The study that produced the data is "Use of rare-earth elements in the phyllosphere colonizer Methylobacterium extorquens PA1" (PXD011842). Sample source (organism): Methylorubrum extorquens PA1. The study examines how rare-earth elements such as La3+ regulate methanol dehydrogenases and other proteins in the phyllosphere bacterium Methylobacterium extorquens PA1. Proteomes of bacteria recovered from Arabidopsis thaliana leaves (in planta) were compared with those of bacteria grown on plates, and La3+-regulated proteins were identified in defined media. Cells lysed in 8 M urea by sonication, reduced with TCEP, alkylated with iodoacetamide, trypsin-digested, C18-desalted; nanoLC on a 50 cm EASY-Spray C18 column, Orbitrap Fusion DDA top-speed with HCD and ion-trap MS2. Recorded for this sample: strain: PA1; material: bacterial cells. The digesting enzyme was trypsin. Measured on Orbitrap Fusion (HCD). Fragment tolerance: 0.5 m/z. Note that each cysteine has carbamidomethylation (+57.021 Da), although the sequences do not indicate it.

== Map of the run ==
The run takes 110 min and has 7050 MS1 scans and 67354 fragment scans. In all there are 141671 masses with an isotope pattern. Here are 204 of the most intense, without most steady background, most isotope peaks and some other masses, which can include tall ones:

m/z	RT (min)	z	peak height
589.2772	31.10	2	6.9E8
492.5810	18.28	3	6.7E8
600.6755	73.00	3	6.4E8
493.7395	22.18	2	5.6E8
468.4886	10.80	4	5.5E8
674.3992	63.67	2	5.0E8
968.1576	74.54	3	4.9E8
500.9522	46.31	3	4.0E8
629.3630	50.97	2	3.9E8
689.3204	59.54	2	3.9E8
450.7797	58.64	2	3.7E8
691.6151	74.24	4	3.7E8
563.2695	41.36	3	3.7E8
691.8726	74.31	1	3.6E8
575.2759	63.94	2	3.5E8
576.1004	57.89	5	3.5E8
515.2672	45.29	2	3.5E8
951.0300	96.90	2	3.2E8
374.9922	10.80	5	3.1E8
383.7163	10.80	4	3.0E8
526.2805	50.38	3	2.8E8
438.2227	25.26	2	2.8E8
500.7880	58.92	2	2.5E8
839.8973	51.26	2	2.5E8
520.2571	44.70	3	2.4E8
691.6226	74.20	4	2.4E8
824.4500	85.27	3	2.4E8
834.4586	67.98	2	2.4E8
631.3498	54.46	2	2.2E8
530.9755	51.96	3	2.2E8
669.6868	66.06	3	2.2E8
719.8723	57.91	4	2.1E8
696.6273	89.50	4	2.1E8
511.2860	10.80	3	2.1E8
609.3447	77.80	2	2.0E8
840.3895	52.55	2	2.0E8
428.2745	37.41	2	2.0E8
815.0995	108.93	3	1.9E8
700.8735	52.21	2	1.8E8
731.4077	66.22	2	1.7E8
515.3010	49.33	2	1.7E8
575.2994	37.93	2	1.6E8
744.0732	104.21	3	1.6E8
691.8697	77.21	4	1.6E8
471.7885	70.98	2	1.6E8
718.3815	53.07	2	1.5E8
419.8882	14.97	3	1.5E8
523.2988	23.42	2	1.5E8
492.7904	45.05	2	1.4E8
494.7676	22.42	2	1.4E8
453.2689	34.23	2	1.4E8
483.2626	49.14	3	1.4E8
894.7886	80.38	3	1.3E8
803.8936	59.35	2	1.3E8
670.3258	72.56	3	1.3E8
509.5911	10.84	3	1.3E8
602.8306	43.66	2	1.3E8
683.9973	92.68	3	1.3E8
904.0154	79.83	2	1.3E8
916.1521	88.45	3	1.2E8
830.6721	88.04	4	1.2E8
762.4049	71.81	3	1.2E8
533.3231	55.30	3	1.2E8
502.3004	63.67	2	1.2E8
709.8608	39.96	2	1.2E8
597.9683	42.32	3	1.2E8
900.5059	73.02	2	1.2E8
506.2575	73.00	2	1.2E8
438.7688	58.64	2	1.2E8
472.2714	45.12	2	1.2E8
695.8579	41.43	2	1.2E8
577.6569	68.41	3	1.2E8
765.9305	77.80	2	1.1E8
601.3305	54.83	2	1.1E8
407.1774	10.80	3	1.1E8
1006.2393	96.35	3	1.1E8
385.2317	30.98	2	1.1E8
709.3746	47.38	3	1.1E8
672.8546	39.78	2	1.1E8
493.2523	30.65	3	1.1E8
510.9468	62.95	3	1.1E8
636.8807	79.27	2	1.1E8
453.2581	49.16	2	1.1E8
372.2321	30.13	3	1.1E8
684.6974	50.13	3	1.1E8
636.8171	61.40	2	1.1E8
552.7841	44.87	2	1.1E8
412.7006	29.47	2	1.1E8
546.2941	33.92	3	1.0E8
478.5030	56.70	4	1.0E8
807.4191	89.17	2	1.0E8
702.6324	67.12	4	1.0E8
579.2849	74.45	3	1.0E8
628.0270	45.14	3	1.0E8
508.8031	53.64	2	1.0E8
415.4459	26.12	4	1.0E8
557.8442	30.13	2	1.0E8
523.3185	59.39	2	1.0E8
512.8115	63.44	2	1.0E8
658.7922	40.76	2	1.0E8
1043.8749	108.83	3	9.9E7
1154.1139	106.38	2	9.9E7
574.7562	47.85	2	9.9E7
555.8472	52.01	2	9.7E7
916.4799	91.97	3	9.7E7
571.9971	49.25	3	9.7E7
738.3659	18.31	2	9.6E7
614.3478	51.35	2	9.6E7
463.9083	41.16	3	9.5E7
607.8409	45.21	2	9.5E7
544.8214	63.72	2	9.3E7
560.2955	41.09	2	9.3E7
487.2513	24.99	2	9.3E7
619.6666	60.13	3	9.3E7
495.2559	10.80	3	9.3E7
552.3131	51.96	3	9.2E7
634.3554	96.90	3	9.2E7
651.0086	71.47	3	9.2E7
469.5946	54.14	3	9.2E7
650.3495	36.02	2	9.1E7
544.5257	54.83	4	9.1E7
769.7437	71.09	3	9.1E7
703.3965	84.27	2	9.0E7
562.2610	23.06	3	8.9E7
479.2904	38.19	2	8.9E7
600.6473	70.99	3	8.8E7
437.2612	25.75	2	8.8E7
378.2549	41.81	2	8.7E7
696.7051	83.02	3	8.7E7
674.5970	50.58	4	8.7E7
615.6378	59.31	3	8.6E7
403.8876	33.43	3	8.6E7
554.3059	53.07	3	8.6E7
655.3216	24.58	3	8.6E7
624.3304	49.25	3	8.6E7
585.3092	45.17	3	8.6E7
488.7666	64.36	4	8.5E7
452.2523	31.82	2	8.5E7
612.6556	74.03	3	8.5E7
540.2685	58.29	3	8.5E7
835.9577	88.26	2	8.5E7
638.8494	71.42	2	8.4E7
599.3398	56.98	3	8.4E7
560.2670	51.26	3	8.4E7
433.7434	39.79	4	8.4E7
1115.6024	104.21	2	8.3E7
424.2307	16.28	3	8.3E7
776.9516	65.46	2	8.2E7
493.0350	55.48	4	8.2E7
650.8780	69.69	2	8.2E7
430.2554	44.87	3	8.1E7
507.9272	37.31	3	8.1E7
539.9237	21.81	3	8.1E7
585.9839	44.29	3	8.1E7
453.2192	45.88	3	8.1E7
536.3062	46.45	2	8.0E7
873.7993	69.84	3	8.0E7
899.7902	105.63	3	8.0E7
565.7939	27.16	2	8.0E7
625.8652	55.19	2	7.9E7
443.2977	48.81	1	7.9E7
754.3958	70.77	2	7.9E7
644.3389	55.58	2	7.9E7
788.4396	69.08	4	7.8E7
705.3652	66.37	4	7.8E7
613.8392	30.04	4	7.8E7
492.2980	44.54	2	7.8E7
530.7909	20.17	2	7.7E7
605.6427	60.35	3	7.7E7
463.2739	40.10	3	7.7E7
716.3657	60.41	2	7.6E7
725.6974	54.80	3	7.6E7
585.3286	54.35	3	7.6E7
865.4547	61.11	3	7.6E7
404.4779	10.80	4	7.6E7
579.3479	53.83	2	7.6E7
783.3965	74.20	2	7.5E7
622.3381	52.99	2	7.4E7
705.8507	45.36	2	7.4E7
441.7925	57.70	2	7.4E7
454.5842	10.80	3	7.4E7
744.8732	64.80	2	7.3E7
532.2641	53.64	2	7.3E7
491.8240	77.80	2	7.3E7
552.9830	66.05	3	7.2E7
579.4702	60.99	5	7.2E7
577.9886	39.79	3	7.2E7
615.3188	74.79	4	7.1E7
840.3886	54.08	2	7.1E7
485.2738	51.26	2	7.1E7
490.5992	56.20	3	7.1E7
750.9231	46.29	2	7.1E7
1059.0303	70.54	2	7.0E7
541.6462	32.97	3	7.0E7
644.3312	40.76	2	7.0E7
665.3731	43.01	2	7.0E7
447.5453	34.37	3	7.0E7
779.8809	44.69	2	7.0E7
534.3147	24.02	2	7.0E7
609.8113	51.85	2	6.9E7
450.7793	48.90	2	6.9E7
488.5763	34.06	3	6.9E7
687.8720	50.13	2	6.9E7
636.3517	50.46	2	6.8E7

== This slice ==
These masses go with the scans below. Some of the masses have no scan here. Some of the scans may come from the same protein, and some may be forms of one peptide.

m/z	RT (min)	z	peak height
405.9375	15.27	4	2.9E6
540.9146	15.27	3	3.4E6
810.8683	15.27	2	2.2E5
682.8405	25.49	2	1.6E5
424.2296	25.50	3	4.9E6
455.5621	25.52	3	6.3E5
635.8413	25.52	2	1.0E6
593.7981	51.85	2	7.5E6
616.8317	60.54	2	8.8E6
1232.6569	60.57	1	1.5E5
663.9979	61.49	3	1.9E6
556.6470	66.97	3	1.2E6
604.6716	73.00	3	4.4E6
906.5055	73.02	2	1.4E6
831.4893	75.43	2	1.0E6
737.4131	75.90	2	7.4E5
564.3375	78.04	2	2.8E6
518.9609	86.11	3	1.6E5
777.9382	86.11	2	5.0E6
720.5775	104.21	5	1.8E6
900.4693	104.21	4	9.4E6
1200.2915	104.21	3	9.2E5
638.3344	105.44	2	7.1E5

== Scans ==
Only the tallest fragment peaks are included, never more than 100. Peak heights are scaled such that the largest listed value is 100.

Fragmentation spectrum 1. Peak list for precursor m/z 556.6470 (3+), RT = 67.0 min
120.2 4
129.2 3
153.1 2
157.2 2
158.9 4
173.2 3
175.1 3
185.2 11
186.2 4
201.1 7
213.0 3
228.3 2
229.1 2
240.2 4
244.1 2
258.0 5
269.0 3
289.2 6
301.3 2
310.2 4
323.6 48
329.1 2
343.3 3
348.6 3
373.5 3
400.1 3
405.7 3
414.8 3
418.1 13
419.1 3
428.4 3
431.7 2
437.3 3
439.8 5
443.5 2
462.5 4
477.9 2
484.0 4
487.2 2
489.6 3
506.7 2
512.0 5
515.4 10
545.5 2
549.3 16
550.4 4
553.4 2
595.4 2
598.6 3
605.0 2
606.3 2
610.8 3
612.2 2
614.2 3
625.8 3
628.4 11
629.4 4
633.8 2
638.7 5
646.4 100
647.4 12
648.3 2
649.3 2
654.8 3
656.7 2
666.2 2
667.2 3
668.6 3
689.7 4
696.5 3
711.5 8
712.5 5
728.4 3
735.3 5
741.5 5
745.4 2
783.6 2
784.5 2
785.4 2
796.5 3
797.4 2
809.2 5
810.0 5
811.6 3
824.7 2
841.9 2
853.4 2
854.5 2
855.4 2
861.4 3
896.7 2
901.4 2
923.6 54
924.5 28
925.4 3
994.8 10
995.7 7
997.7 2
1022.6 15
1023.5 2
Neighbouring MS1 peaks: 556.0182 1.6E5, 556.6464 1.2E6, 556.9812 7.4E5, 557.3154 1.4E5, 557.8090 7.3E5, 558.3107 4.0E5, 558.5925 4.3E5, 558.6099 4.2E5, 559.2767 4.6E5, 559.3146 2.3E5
Rank 1: VLLRVDLNVPMEGGR - 99%
Source protein: Phosphoglycerate kinase (pgk, A9W5A7, Methylorubrum extorquens)
Identified fragments: 646.4 = y6, 923.6 = b8, 323.6 = y6++, 924.5 = b8 iso1, 549.3 = y5, 1022.6 = b9, 418.1 = y4, 647.4 = y6 iso1, 185.2 = a2, 628.4 = y6-H2O, 289.2 = y3, 550.4 = y5 iso1, 696.5 = b6, 175.1 = y1, 419.1 = y4 iso1, 1023.5 = b9 iso1, 745.4 = y7

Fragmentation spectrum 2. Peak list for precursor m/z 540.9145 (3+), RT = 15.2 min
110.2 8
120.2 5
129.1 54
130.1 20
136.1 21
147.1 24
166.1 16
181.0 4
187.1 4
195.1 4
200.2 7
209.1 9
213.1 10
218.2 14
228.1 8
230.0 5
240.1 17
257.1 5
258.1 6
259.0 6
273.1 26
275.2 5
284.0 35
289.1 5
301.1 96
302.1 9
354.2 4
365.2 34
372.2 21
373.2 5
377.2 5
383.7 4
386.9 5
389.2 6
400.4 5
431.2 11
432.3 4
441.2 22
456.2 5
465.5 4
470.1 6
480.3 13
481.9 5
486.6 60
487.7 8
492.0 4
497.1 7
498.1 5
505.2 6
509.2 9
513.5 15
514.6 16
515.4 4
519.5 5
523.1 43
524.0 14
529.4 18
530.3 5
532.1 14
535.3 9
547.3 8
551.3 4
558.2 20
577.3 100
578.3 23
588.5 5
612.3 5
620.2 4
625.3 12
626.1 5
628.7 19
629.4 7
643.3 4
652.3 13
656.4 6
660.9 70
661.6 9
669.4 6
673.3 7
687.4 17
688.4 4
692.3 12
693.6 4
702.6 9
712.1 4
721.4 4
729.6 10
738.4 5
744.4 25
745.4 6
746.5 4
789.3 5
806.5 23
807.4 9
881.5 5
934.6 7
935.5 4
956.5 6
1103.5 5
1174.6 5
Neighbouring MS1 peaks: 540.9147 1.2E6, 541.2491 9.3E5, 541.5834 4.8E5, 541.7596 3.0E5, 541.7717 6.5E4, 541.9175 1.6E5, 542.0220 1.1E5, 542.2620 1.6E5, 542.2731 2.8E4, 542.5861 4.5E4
Rank 1: YHAGEEKNDPDFAK - 99%
Source protein: Phosphoglycerate kinase (pgk, A9W5A7, Methylorubrum extorquens)
Identified fragments: 577.3 = y5, 301.1 = b2, 660.9 = y12++, 486.6 = y13+++, 129.1 = y1-H2O, 523.1 = b9++, 365.2 = y3, 273.1 = a2, 147.1 = y1, 578.3 = y5 iso1, 806.5 = y7, 441.2 = y12+++, 136.1 = Imm-Y, 372.2 = b3, 558.2 = b5, 628.7 = b11++, 687.4 = b6, 532.1 = y9++, 218.2 = y2, 480.3 = y4, 625.3 = y11++, 692.3 = y6, 729.6 = y13++, 702.6 = b12++, 807.4 = y7 iso1, 535.3 = parent-H2O+++, 934.6 = y8, 789.3 = y7-NH3, 1174.6 = y10-H2O, 373.2 = b3 iso1, 120.2 = Imm-F, 354.2 = b3-H2O, 688.4 = b6 iso1, 935.5 = y8 iso1

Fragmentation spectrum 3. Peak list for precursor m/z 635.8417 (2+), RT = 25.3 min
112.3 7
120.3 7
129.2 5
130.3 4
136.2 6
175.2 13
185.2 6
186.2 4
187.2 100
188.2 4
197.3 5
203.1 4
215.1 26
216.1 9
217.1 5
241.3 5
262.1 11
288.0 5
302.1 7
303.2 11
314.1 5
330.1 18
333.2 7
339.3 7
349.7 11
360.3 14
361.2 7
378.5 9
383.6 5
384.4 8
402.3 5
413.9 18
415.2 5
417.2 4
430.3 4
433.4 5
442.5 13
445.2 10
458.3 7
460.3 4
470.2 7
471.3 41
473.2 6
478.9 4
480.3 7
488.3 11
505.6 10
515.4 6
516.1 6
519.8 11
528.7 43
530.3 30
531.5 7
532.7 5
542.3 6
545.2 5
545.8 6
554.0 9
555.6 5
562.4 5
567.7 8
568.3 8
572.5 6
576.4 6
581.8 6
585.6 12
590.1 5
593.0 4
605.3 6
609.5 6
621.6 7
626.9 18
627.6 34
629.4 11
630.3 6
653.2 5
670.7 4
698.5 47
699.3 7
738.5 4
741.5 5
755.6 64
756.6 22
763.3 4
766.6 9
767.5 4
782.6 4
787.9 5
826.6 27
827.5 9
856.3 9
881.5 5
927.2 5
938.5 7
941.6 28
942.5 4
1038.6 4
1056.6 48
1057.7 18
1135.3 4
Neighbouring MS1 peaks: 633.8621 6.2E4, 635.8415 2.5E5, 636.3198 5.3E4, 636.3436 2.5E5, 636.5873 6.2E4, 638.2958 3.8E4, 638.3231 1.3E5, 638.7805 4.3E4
Rank 1: TLDDAGPLQGKR - 99%
Source protein: Phosphoglycerate kinase (pgk, A9W5A7, Methylorubrum extorquens)
Identified fragments: 187.2 = a2, 755.6 = y7, 1056.6 = y10, 698.5 = y6, 528.7 = y10++, 471.3 = y9++ or y4-NH3, 941.6 = y9, 826.6 = y8, 215.1 = b2, 756.6 = y7 iso1, 626.9 = parent-H2O++, 330.1 = b3, 413.9 = y8++, 1057.7 = y10 iso1, 360.3 = y3, 175.2 = y1, 585.6 = y11++, 303.2 = y2, 488.3 = y4, 519.8 = y10-H2O++, 445.2 = b4, 827.5 = y8 iso1, 378.5 = y7++, 699.3 = y6 iso1, 302.1 = a3, 197.3 = b2-H2O, 942.5 = y9 iso1, 417.2 = a4, 1038.6 = y10-H2O, 738.5 = y7-NH3

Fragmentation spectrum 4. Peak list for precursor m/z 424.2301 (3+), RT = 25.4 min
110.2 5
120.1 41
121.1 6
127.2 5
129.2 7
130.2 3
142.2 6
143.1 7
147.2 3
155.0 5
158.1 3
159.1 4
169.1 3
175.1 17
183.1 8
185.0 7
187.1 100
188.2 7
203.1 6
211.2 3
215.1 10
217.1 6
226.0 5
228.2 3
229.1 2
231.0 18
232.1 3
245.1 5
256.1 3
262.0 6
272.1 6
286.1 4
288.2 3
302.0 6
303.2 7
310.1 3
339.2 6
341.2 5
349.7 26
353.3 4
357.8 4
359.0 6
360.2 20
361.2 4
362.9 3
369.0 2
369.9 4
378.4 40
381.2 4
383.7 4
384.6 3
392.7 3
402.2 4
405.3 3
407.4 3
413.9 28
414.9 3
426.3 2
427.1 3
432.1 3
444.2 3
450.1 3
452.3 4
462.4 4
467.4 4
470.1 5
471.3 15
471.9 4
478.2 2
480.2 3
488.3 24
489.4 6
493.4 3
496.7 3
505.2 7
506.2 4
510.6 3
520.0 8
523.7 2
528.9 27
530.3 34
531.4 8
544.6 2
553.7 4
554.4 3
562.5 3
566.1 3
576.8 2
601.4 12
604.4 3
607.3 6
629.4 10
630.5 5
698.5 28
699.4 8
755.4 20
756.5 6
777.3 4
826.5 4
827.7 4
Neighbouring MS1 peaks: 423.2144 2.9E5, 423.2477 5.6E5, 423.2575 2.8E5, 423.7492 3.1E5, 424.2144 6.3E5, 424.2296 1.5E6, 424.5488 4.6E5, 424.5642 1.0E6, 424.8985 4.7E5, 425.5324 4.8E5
Same neutral mass as scan 3, in a different charge state and at about the same time. Recurring here: scan 3's y3, y4, y6, y7, y7++, y8, y8++ and y10++.
Rank 1: TLDDAGPLQGKR - 99%
Source protein: Phosphoglycerate kinase (pgk, A9W5A7, Methylorubrum extorquens)
Identified fragments: 187.1 = a2, 378.4 = y7++, 698.5 = y6, 413.9 = y8++, 528.9 = y10++, 349.7 = y6++, 488.3 = y4, 360.2 = y3, 755.4 = y7, 175.1 = y1, 471.3 = y9++ or y4-NH3, 601.4 = y5, 215.1 = b2, 699.4 = y6 iso1, 303.2 = y2, 756.5 = y7 iso1, 489.4 = y4 iso1, 826.5 = y8, 361.2 = y3 iso1

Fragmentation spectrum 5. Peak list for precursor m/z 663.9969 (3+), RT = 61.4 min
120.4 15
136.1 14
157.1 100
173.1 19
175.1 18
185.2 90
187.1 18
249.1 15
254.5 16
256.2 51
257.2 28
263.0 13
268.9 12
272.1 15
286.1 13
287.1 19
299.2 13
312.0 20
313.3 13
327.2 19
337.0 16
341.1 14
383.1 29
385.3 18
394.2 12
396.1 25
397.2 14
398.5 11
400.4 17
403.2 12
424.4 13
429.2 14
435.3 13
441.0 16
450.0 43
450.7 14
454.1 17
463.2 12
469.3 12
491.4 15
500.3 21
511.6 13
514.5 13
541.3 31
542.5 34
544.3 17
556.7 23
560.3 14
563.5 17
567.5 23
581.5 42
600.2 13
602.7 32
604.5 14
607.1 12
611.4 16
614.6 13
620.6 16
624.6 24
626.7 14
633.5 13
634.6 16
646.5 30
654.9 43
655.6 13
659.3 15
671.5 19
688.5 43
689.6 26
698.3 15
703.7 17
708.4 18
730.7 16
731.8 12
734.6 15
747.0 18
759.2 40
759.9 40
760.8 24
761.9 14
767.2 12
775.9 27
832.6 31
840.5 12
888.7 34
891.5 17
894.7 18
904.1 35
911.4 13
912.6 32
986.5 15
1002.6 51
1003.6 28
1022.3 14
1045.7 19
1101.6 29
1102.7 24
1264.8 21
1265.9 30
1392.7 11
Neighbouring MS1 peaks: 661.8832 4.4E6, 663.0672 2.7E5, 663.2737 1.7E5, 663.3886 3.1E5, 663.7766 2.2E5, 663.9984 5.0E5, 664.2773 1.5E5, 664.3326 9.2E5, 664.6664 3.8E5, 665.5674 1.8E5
Rank 1: ALAANGDIYVNEAFSAAHR - 99%
Source protein: Phosphoglycerate kinase (pgk, A9W5A7, Methylorubrum extorquens)
Identified fragments: 157.1 = a2 or y1-H2O, 185.2 = b2, 1002.6 = y9, 256.2 = b3, 688.5 = y6, 759.2 = y7, 888.7 = y8, 602.7 = y17+++, 832.6 = y15++, 541.3 = y5, 1101.6 = y10, 383.1 = y3, 1003.6 = y9 iso1, 1264.8 = y11, 327.2 = b4, 747.0 = y13++, 708.4 = b8-H2O, 175.1 = y1, 454.1 = y4 or y12-H2O+++, 136.1 = Imm-Y

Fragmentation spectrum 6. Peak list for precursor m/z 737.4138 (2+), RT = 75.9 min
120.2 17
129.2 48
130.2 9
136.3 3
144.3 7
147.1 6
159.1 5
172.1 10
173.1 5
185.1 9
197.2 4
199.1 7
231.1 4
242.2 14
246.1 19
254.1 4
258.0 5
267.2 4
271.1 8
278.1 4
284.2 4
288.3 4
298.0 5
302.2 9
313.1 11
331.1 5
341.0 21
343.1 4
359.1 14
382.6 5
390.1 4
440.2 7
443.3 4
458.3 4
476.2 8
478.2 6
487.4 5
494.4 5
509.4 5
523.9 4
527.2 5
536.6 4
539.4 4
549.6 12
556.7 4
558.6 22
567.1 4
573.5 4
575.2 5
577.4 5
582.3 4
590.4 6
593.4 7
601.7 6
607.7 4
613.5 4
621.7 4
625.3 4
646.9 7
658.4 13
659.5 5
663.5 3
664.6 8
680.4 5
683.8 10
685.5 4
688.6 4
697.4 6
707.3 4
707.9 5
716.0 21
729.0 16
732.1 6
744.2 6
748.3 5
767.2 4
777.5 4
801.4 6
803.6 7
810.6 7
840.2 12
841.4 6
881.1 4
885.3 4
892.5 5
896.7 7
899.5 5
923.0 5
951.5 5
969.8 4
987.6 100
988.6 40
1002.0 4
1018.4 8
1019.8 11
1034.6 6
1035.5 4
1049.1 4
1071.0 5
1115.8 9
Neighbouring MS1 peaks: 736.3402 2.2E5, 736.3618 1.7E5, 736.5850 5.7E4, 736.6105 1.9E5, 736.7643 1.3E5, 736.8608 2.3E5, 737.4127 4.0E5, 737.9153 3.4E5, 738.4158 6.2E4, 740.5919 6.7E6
Rank 1: (carb)-DSLKPILSTLSEK - 85%
Source protein: Phosphoglycerate kinase (pgk, A9W5A7, Methylorubrum extorquens)
Identified fragments: 987.6 = y9, 129.2 = y1-H2O, 988.6 = y9 iso1, 558.6 = y10++, 341.0 = b3-H2O, 246.1 = b2, 359.1 = b3, 658.4 = y12++, 549.6 = y10-H2O++, 1115.8 = y10, 664.6 = y6 or b12++, 476.2 = y4, 810.6 = b7, 697.4 = b6, 147.1 = y1, 331.1 = a3, 159.1 = b1, 577.4 = y5, 680.4 = b6-NH3, 458.3 = y4-H2O, 777.5 = y7

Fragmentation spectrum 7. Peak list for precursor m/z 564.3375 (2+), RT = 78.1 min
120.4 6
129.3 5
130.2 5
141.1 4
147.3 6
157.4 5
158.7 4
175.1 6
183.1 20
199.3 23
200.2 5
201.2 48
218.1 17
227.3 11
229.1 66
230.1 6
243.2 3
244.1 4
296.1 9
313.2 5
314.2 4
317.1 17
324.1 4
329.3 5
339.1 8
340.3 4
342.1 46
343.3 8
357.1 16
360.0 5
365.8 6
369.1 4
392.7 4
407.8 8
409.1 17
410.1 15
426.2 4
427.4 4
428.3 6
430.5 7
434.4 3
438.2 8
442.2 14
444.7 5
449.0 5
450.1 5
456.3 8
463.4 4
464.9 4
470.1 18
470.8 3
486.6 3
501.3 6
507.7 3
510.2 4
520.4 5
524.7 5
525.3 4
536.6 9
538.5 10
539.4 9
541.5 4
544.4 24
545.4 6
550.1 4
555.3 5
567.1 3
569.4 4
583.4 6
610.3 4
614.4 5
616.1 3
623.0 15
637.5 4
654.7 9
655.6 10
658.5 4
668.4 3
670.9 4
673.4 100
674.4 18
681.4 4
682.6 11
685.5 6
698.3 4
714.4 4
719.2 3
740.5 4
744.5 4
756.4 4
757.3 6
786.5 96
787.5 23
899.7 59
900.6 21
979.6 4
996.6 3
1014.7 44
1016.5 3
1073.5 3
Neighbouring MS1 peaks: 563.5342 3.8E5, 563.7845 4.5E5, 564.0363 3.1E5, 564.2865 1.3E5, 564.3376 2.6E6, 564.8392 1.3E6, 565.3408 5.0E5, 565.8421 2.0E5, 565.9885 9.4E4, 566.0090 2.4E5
Rank 1: IDLLENLVAK - 99%
Source protein: Phosphoglycerate kinase (pgk, A9W5A7, Methylorubrum extorquens)
Identified fragments: 673.4 = y6, 786.5 = y7, 229.1 = b2, 899.7 = y8, 201.2 = a2, 342.1 = b3, 1014.7 = y9, 544.4 = y5, 787.5 = y7 iso1, 900.6 = y8 iso1, 674.4 = y6 iso1, 218.1 = y2, 317.1 = y3, 147.3 = y1, 545.4 = y5 iso1, 130.2 = y1-NH3, 324.1 = b3-H2O, 681.4 = b6-NH3, 698.3 = b6, 996.6 = y9-H2O

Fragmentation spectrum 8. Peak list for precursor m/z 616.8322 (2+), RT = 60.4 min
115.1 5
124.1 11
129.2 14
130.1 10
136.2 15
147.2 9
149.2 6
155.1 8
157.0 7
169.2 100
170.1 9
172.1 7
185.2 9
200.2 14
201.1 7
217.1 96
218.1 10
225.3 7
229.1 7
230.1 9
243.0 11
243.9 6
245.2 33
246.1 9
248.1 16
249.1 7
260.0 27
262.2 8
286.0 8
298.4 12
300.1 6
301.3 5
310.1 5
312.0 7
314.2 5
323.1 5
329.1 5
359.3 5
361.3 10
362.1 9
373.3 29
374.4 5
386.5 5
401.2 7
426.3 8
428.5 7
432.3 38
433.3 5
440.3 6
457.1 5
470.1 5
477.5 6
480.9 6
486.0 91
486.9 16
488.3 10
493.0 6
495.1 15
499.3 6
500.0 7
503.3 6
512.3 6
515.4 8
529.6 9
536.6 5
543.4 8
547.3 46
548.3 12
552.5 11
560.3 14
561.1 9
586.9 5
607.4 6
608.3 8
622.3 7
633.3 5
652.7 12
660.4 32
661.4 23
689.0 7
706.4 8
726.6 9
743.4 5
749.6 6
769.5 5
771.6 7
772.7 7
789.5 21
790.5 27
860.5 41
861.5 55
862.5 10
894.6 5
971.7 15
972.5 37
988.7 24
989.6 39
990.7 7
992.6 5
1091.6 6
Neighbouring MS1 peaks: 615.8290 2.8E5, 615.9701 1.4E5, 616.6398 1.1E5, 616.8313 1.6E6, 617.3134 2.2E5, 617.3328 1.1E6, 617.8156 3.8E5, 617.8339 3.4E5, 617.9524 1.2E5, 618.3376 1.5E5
Rank 1: LMQAELDALTK - 99%
Source protein: Phosphoglycerate kinase (pgk, A9W5A7, Methylorubrum extorquens)
Identified fragments: 217.1 = a2, 547.3 = y5, 860.5 = y8, 432.3 = y4, 245.2 = b2, 660.4 = y6, 373.3 = b3, 988.7 = y9, 789.5 = y7, 248.1 = y2, 495.1 = y9++, 129.2 = y1-H2O, 560.3 = y10++, 548.3 = y5 iso1, 361.3 = y3, 147.2 = y1, 426.3 = b4-H2O, 433.3 = y4 iso1, 374.4 = b3 iso1

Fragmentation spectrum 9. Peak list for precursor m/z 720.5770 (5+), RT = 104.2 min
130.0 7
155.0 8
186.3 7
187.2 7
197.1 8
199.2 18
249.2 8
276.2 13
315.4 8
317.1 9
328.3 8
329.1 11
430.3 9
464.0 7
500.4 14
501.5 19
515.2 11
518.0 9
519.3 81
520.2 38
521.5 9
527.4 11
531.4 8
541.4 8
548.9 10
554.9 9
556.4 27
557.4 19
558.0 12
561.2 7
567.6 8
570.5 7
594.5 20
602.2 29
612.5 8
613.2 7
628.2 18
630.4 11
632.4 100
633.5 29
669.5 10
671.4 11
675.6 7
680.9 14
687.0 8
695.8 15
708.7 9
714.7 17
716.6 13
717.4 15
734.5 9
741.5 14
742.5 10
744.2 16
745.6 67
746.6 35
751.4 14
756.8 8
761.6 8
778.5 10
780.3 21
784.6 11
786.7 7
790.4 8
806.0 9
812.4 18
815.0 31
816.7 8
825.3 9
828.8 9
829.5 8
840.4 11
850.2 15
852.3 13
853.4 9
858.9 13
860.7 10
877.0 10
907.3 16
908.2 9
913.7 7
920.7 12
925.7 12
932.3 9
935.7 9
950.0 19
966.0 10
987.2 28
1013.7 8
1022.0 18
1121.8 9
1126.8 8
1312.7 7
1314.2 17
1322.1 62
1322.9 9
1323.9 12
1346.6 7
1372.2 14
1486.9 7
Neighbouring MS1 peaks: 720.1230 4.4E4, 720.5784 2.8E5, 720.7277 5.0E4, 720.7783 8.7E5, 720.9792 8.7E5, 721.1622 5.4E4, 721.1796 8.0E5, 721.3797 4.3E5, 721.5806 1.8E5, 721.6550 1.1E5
Rank 1: LGRPVAFGEDCVGEAAASAIAALKDGDVILLENTR - 98%
Source protein: Phosphoglycerate kinase (pgk, A9W5A7, Methylorubrum extorquens)
Identified fragments: 632.4 = y5, 519.3 = y4, 745.6 = y6, 1322.1 = b27++, 520.2 = y4 iso1, 746.6 = y6 iso1, 633.5 = y5 iso1, 594.5 = b6, 950.0 = y18++, 717.4 = parent-H2O^5, 741.5 = b7, 276.2 = y2, 687.0 = y12++, 1312.7 = b27-H2O++

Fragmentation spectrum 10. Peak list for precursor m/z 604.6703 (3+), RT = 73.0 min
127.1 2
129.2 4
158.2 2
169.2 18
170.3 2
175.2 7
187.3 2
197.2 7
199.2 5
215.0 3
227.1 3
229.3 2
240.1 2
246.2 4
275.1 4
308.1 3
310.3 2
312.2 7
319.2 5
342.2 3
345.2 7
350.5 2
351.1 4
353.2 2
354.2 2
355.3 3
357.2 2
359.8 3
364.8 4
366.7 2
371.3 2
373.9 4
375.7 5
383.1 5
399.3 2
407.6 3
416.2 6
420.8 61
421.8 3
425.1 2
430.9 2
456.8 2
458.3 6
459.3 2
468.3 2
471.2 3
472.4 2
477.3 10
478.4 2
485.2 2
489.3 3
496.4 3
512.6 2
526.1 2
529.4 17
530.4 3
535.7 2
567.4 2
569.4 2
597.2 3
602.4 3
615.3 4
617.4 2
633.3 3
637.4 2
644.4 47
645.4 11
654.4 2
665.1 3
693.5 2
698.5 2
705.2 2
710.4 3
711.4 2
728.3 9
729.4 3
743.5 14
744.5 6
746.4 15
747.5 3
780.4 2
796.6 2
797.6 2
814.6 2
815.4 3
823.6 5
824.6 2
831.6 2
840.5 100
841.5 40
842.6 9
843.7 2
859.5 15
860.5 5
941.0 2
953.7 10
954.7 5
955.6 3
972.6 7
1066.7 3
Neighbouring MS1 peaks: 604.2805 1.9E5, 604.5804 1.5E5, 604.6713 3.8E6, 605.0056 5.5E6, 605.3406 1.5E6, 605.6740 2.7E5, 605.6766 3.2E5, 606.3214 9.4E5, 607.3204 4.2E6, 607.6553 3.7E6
Rank 1: EKNCTIILPVDALVAR - 90%
Source protein: Phosphoglycerate kinase (pgk, A9W5A7, Methylorubrum extorquens)
Identified fragments: 840.5 = y8, 420.8 = y8++, 644.4 = y6, 841.5 = y8 iso1, 529.4 = y5, 859.5 = b7, 746.4 = b6, 743.5 = y7, 645.4 = y6 iso1, 953.7 = y9, 477.3 = y9++, 728.3 = b6-H2O, 972.6 = b8, 345.2 = y3, 175.2 = y1, 458.3 = y4, 744.5 = y7 iso1, 954.7 = y9 iso1, 860.5 = b7 iso1, 246.2 = y2, 747.5 = b6 iso1, 530.4 = y5 iso1, 633.3 = b5, 1066.7 = y10, 459.3 = y4 iso1, 240.1 = b2-H2O

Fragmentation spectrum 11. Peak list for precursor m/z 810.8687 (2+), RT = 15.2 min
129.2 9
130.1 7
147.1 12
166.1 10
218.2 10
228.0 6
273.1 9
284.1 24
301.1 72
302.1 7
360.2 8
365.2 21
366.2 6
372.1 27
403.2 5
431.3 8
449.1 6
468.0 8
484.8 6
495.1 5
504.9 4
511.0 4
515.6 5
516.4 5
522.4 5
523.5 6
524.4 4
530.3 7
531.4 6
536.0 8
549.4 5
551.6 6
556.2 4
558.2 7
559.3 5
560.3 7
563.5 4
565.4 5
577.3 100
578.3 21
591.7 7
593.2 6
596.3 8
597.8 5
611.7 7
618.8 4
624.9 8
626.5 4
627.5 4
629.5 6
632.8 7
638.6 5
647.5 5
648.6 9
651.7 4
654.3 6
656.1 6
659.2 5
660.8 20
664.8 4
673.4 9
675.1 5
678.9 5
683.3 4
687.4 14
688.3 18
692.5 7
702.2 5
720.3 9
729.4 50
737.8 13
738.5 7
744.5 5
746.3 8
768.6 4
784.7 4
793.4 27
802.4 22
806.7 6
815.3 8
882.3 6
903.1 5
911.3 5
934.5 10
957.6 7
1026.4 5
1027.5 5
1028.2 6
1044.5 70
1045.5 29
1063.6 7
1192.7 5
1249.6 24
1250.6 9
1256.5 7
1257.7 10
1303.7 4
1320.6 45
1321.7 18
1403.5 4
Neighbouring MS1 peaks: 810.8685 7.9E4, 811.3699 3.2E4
Same neutral mass as scan 2, at another charge and at about the same time. Shared peaks include scan 2's b6, y1, y2, y3, y5, y8, y12++ and y13++.
Rank 1: YHAGEEKNDPDFAK - 99%
Source protein: Phosphoglycerate kinase (pgk, A9W5A7, Methylorubrum extorquens)
Identified fragments: 577.3 = y5, 301.1 = b2, 1044.5 = b9, 729.4 = y13++, 1320.6 = y12, 372.1 = b3, 284.1 = b2-NH3, 1249.6 = y11, 578.3 = y5 iso1, 365.2 = y3, 660.8 = y12++, 1321.7 = y12 iso1, 687.4 = b6, 737.8 = b13++, 147.1 = y1, 218.2 = y2, 934.5 = y8, 1250.6 = y11 iso1, 720.3 = y13-H2O++, 129.2 = y1-H2O, 273.1 = a2, 468.0 = y8++, 815.3 = b7, 1063.6 = y9, 560.3 = y5-NH3, 530.3 = a5, 1256.5 = b11, 558.2 = b5, 366.2 = y3 iso1, 659.2 = a6, 1026.4 = b9-H2O, 1192.7 = y10, 1403.5 = b12

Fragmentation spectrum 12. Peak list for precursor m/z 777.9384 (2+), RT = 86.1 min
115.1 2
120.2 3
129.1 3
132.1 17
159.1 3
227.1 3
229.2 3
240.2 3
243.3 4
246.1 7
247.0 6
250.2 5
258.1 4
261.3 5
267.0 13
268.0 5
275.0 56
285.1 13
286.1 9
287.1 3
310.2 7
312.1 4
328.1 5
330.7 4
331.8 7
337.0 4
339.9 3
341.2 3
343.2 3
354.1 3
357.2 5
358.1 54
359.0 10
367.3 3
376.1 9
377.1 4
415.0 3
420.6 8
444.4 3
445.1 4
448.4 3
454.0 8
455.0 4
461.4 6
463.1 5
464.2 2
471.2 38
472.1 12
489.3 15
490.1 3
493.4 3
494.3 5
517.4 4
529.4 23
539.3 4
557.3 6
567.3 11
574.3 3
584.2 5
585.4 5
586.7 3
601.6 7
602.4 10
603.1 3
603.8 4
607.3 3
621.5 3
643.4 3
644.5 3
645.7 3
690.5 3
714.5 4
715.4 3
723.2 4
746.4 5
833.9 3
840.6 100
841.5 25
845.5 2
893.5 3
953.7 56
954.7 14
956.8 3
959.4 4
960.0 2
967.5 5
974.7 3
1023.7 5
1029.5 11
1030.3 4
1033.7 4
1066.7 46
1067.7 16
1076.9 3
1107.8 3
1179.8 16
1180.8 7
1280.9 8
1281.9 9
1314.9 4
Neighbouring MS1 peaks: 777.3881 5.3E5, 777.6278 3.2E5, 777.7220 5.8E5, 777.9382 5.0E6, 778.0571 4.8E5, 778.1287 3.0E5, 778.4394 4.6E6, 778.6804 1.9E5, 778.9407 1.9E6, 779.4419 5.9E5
Compared with scan 10, this peptide measures about 257.13 Da lighter. Shared peaks include scan 10's y5, y6, y8, y9 and y10. Moved by the same mass: that scan's b5 to 376.1 (b3 here), b6 to 489.3 (b4 here), b7 to 602.4 (b5 here).
Rank 1: NCTIILPVDALVAR - 99%
Source protein: Phosphoglycerate kinase (pgk, A9W5A7, Methylorubrum extorquens)
Identified fragments: 840.6 = y8, 953.7 = y9, 275.0 = b2, 358.1 = b3-H2O, 1066.7 = y10, 471.2 = b4-H2O, 841.5 = y8 iso1, 529.4 = y5, 1179.8 = y11, 1067.7 = y10 iso1, 489.3 = b4, 954.7 = y9 iso1, 472.1 = b4-H2O iso1, 602.4 = b5, 359.0 = b3-H2O iso1, 376.1 = b3, 1280.9 = y12, 1180.8 = y11 iso1, 258.1 = b2-NH3, 893.5 = b8-H2O, 229.2 = y2-NH3, 644.5 = y6, 574.3 = a5

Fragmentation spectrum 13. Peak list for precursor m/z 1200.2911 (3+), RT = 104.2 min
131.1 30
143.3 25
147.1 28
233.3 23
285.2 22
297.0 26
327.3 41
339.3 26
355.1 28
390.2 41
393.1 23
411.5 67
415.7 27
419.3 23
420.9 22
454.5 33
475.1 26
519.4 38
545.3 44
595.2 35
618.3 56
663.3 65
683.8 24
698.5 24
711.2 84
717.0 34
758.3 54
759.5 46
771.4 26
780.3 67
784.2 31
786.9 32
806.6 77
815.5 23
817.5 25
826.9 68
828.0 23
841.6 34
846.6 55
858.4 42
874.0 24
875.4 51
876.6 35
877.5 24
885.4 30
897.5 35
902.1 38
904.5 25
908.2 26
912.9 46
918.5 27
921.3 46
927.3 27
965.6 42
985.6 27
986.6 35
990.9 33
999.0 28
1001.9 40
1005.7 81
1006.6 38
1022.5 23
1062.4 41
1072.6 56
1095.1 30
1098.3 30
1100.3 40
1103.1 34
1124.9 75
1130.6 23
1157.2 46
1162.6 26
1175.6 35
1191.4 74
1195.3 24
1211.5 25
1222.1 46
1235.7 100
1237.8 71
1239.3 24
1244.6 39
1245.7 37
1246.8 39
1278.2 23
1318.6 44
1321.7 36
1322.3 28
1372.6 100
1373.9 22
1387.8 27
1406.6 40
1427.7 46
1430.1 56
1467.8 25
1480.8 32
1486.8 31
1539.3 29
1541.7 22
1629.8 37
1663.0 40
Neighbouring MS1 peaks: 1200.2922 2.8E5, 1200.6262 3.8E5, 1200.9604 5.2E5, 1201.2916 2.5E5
Rank 1: LGRPVAFGEDCVGEAAASAIAALKDGDVILLENTR - 90%
Source protein: Phosphoglycerate kinase (pgk, A9W5A7, Methylorubrum extorquens)
Identified fragments: 1372.6 = y12, 1235.7 = b25++, 1430.1 = y28++, 1072.6 = y9, 1427.7 = b29++, 858.4 = y7, 390.2 = y3, 327.3 = b3, 1244.6 = y11, 519.4 = y4, 1629.8 = b16, 1245.7 = y11 iso1, 1321.7 = b27++, 986.6 = b20++, 927.3 = b9, 985.6 = y19++, 1162.6 = y34+++, 1467.8 = y13-H2O, 815.5 = b16++, 1541.7 = b15-NH3

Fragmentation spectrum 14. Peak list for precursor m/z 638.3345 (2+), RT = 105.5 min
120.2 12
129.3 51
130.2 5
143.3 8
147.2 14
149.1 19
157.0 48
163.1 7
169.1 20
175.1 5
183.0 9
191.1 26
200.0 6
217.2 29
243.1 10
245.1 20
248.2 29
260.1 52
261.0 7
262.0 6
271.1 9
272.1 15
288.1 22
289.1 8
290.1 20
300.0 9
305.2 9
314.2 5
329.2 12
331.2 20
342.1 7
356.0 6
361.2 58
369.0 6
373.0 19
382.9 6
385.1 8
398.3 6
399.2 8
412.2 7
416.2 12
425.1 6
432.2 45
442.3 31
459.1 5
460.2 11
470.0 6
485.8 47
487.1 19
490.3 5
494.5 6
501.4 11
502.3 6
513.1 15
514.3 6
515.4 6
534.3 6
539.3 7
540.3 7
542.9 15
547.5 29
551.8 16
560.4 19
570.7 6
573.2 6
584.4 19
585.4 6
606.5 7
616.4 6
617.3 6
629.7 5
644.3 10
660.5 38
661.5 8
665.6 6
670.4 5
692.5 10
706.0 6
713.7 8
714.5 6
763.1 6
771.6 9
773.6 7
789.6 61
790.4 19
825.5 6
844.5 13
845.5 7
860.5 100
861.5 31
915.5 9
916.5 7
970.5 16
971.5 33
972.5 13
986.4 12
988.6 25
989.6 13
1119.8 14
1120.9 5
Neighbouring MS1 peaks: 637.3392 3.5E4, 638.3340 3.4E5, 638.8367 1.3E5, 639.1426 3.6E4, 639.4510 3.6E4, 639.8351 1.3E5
Against scan 8, the neutral mass is about 43.00 Da heavier. The peaks in common include that scan's y3, y4, y5, y6, y7, y8, y9 and y10++. Shifted by that mass: scan 8's b2 to 288.1, b3 to 416.2.
Rank 1: (carb)-LMQAELDALTK - 85%
Source protein: Phosphoglycerate kinase (pgk, A9W5A7, Methylorubrum extorquens)
Identified fragments: 860.5 = y8, 789.6 = y7, 361.2 = y3, 260.1 = a2, 129.3 = a1 or y1-H2O, 157.0 = b1, 432.2 = y4, 660.5 = y6, 861.5 = y8 iso1, 547.5 = y5, 248.2 = y2, 988.6 = y9, 288.1 = b2, 560.4 = y10++, 790.4 = y7 iso1, 487.1 = b4, 970.5 = y9-H2O, 147.2 = y1, 1119.8 = y10, 989.6 = y9 iso1, 844.5 = b7, 416.2 = b3, 915.5 = b8, 399.2 = b3-NH3, 661.5 = y6 iso1, 845.5 = b7 iso1, 916.5 = b8 iso1, 616.4 = b5, 398.3 = b3-H2O, 1120.9 = y10 iso1

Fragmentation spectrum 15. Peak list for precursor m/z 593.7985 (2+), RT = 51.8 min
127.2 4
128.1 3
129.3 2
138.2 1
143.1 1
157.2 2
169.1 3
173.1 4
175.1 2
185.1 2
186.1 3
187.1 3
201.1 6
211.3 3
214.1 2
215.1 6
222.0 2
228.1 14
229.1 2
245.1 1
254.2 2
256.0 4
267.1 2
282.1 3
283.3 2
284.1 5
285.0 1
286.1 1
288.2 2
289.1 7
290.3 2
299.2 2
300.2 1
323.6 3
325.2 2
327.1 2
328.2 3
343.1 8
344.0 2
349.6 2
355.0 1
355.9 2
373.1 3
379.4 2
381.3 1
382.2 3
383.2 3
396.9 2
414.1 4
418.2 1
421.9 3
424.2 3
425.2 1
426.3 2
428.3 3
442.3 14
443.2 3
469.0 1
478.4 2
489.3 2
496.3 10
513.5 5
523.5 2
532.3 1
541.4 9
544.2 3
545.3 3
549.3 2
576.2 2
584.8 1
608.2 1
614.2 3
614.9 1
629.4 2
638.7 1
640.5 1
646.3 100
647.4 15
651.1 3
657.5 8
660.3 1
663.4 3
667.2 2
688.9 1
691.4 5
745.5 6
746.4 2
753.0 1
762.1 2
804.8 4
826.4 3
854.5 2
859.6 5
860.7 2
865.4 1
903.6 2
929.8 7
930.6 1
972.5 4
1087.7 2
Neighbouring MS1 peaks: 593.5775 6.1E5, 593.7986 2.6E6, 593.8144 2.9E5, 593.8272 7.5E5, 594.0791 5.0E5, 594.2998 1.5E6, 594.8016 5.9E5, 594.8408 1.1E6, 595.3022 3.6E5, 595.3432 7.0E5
Relative to scan 1, the neutral mass is about 481.34 Da lighter. Recurring here: scan 1's y3, y6 and y7. Moved by the same mass: scan 1's b8 to 442.3 (b4 here), b9 to 541.4 (b5 here).
Rank 1: VDLNVPMEGGR - 99%
Source protein: Phosphoglycerate kinase (pgk, A9W5A7, Methylorubrum extorquens)
Identified fragments: 646.3 = y6, 647.4 = y6 iso1, 442.3 = b4, 541.4 = b5, 289.1 = y3, 745.5 = y7, 859.6 = y8, 972.5 = y9, 443.2 = b4 iso1, 424.2 = b4-H2O, 328.2 = b3, 157.2 = y1-H2O, 629.4 = y6-NH3, 860.7 = y8 iso1, 746.4 = y7 iso1

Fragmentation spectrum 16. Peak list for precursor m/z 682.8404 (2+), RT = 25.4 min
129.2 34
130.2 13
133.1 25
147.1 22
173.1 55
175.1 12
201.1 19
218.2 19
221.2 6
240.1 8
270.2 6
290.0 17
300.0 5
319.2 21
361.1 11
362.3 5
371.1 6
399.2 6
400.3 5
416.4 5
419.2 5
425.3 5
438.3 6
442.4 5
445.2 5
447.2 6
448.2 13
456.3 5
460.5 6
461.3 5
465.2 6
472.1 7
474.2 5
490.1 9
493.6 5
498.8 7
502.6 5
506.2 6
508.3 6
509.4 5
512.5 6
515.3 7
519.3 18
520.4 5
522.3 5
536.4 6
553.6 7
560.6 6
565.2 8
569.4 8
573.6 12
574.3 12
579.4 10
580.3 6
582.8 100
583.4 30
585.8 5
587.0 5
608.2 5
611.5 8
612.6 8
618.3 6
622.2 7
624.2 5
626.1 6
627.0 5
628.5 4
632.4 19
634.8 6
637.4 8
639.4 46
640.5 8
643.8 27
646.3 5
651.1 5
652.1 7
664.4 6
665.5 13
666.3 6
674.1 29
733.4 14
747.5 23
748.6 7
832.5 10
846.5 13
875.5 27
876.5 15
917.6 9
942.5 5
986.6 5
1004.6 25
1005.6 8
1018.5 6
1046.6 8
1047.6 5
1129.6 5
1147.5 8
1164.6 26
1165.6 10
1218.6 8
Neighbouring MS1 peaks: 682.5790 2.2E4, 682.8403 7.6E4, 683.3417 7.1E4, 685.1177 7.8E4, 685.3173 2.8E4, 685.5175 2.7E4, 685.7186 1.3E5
Rank 1: SLCEKDLAETAK - 99%
Source protein: Phosphoglycerate kinase (pgk, A9W5A7, Methylorubrum extorquens)
Identified fragments: 582.8 = y10++, 173.1 = a2, 639.4 = y11++, 129.2 = y1-H2O, 674.1 = parent-H2O++, 875.5 = y8, 1164.6 = y10, 1004.6 = y9, 747.5 = y7, 147.1 = y1, 319.2 = y3, 201.1 = b2, 632.4 = y6, 218.2 = y2, 519.3 = y5, 876.5 = y8 iso1, 733.4 = b6, 846.5 = b7, 448.2 = y4, 361.1 = b3, 1165.6 = y10 iso1, 917.6 = b8, 490.1 = b4, 1218.6 = b11, 1147.5 = b10, 1005.6 = y9 iso1, 1046.6 = b9, 748.6 = y7 iso1, 472.1 = b4-H2O, 618.3 = b5, 438.3 = y8++, 1018.5 = a9, 520.4 = y5 iso1, 1129.6 = b10-H2O, 986.6 = y9-H2O, 1047.6 = b9 iso1

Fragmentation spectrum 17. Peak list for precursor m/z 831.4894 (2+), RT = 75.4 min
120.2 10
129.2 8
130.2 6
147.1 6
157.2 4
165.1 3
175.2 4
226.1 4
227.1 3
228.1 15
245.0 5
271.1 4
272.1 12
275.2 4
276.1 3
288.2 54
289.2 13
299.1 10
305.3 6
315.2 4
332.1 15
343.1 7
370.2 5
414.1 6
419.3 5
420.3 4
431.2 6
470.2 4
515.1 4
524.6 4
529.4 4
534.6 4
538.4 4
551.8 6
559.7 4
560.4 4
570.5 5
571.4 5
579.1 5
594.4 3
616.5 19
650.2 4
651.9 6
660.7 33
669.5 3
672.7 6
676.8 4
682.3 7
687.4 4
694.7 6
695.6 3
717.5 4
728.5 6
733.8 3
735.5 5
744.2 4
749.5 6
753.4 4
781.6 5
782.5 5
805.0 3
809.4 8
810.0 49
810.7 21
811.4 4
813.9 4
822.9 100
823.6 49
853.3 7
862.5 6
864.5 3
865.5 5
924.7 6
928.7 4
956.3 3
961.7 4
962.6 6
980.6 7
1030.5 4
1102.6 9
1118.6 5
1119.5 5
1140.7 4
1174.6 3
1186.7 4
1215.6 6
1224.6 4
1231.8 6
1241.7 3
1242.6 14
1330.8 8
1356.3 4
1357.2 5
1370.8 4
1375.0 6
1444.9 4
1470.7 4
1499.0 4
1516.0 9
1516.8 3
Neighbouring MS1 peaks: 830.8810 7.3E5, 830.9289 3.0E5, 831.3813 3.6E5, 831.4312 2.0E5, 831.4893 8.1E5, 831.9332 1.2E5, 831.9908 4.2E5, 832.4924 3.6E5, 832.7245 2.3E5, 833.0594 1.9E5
Rank 1: (carb)-GLEAPARPVIAIVGGAK - 75%
Source protein: Phosphoglycerate kinase (pgk, A9W5A7, Methylorubrum extorquens), if the peptide is right
Identified fragments: 660.7 = y14++, 616.5 = b12++, 332.1 = y4, 1516.0 = b16, 129.2 = y1-H2O, 1330.8 = b13, 343.1 = b3, 147.1 = y1, 728.5 = y8, 431.2 = y5, 924.7 = y10, 1118.6 = b11, 1370.8 = b14-NH3, 1499.0 = b16-NH3, 1030.5 = b10-NH3, 275.2 = y3, 1444.9 = b15, 1516.8 = b16 iso1

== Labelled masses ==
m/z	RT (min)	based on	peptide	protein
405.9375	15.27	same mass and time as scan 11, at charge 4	YHAGEEKNDPDFAK	pgk
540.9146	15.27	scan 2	YHAGEEKNDPDFAK	pgk
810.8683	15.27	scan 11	YHAGEEKNDPDFAK	pgk
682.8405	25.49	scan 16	SLCEKDLAETAK	pgk
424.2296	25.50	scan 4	TLDDAGPLQGKR	pgk
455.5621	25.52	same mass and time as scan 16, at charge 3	SLCEKDLAETAK	pgk
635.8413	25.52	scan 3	TLDDAGPLQGKR	pgk
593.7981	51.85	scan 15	VDLNVPMEGGR	pgk
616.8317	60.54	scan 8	LMQAELDALTK	pgk
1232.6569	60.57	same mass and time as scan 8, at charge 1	LMQAELDALTK	pgk
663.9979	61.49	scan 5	ALAANGDIYVNEAFSAAHR	pgk
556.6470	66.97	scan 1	VLLRVDLNVPMEGGR	pgk
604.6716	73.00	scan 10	EKNCTIILPVDALVAR	pgk
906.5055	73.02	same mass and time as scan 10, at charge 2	EKNCTIILPVDALVAR	pgk
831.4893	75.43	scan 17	(carb)-GLEAPARPVIAIVGGAK (uncertain)	pgk, if the peptide is right
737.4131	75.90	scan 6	(carb)-DSLKPILSTLSEK	pgk
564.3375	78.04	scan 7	IDLLENLVAK	pgk
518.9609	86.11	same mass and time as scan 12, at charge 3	NCTIILPVDALVAR	pgk
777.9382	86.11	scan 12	NCTIILPVDALVAR	pgk
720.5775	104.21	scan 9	LGRPVAFGEDCVGEAAASAIAALKDGDVILLENTR	pgk
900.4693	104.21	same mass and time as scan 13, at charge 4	LGRPVAFGEDCVGEAAASAIAALKDGDVILLENTR	pgk
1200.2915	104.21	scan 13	LGRPVAFGEDCVGEAAASAIAALKDGDVILLENTR	pgk
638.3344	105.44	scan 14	(carb)-LMQAELDALTK	pgk

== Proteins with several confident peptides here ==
- Scans 1, 2, 3, 4, 5, 6, 7, 8, 9, 10, 11, 12, 13, 14, 15 and 16: 12 peptides of Phosphoglycerate kinase (pgk, A9W5A7, Methylorubrum extorquens). These scans cover residues 6-32, 73-153, 172-182, 204-213, 238-249 and 257-272 of its 400 residues. Scan 17 may belong here too.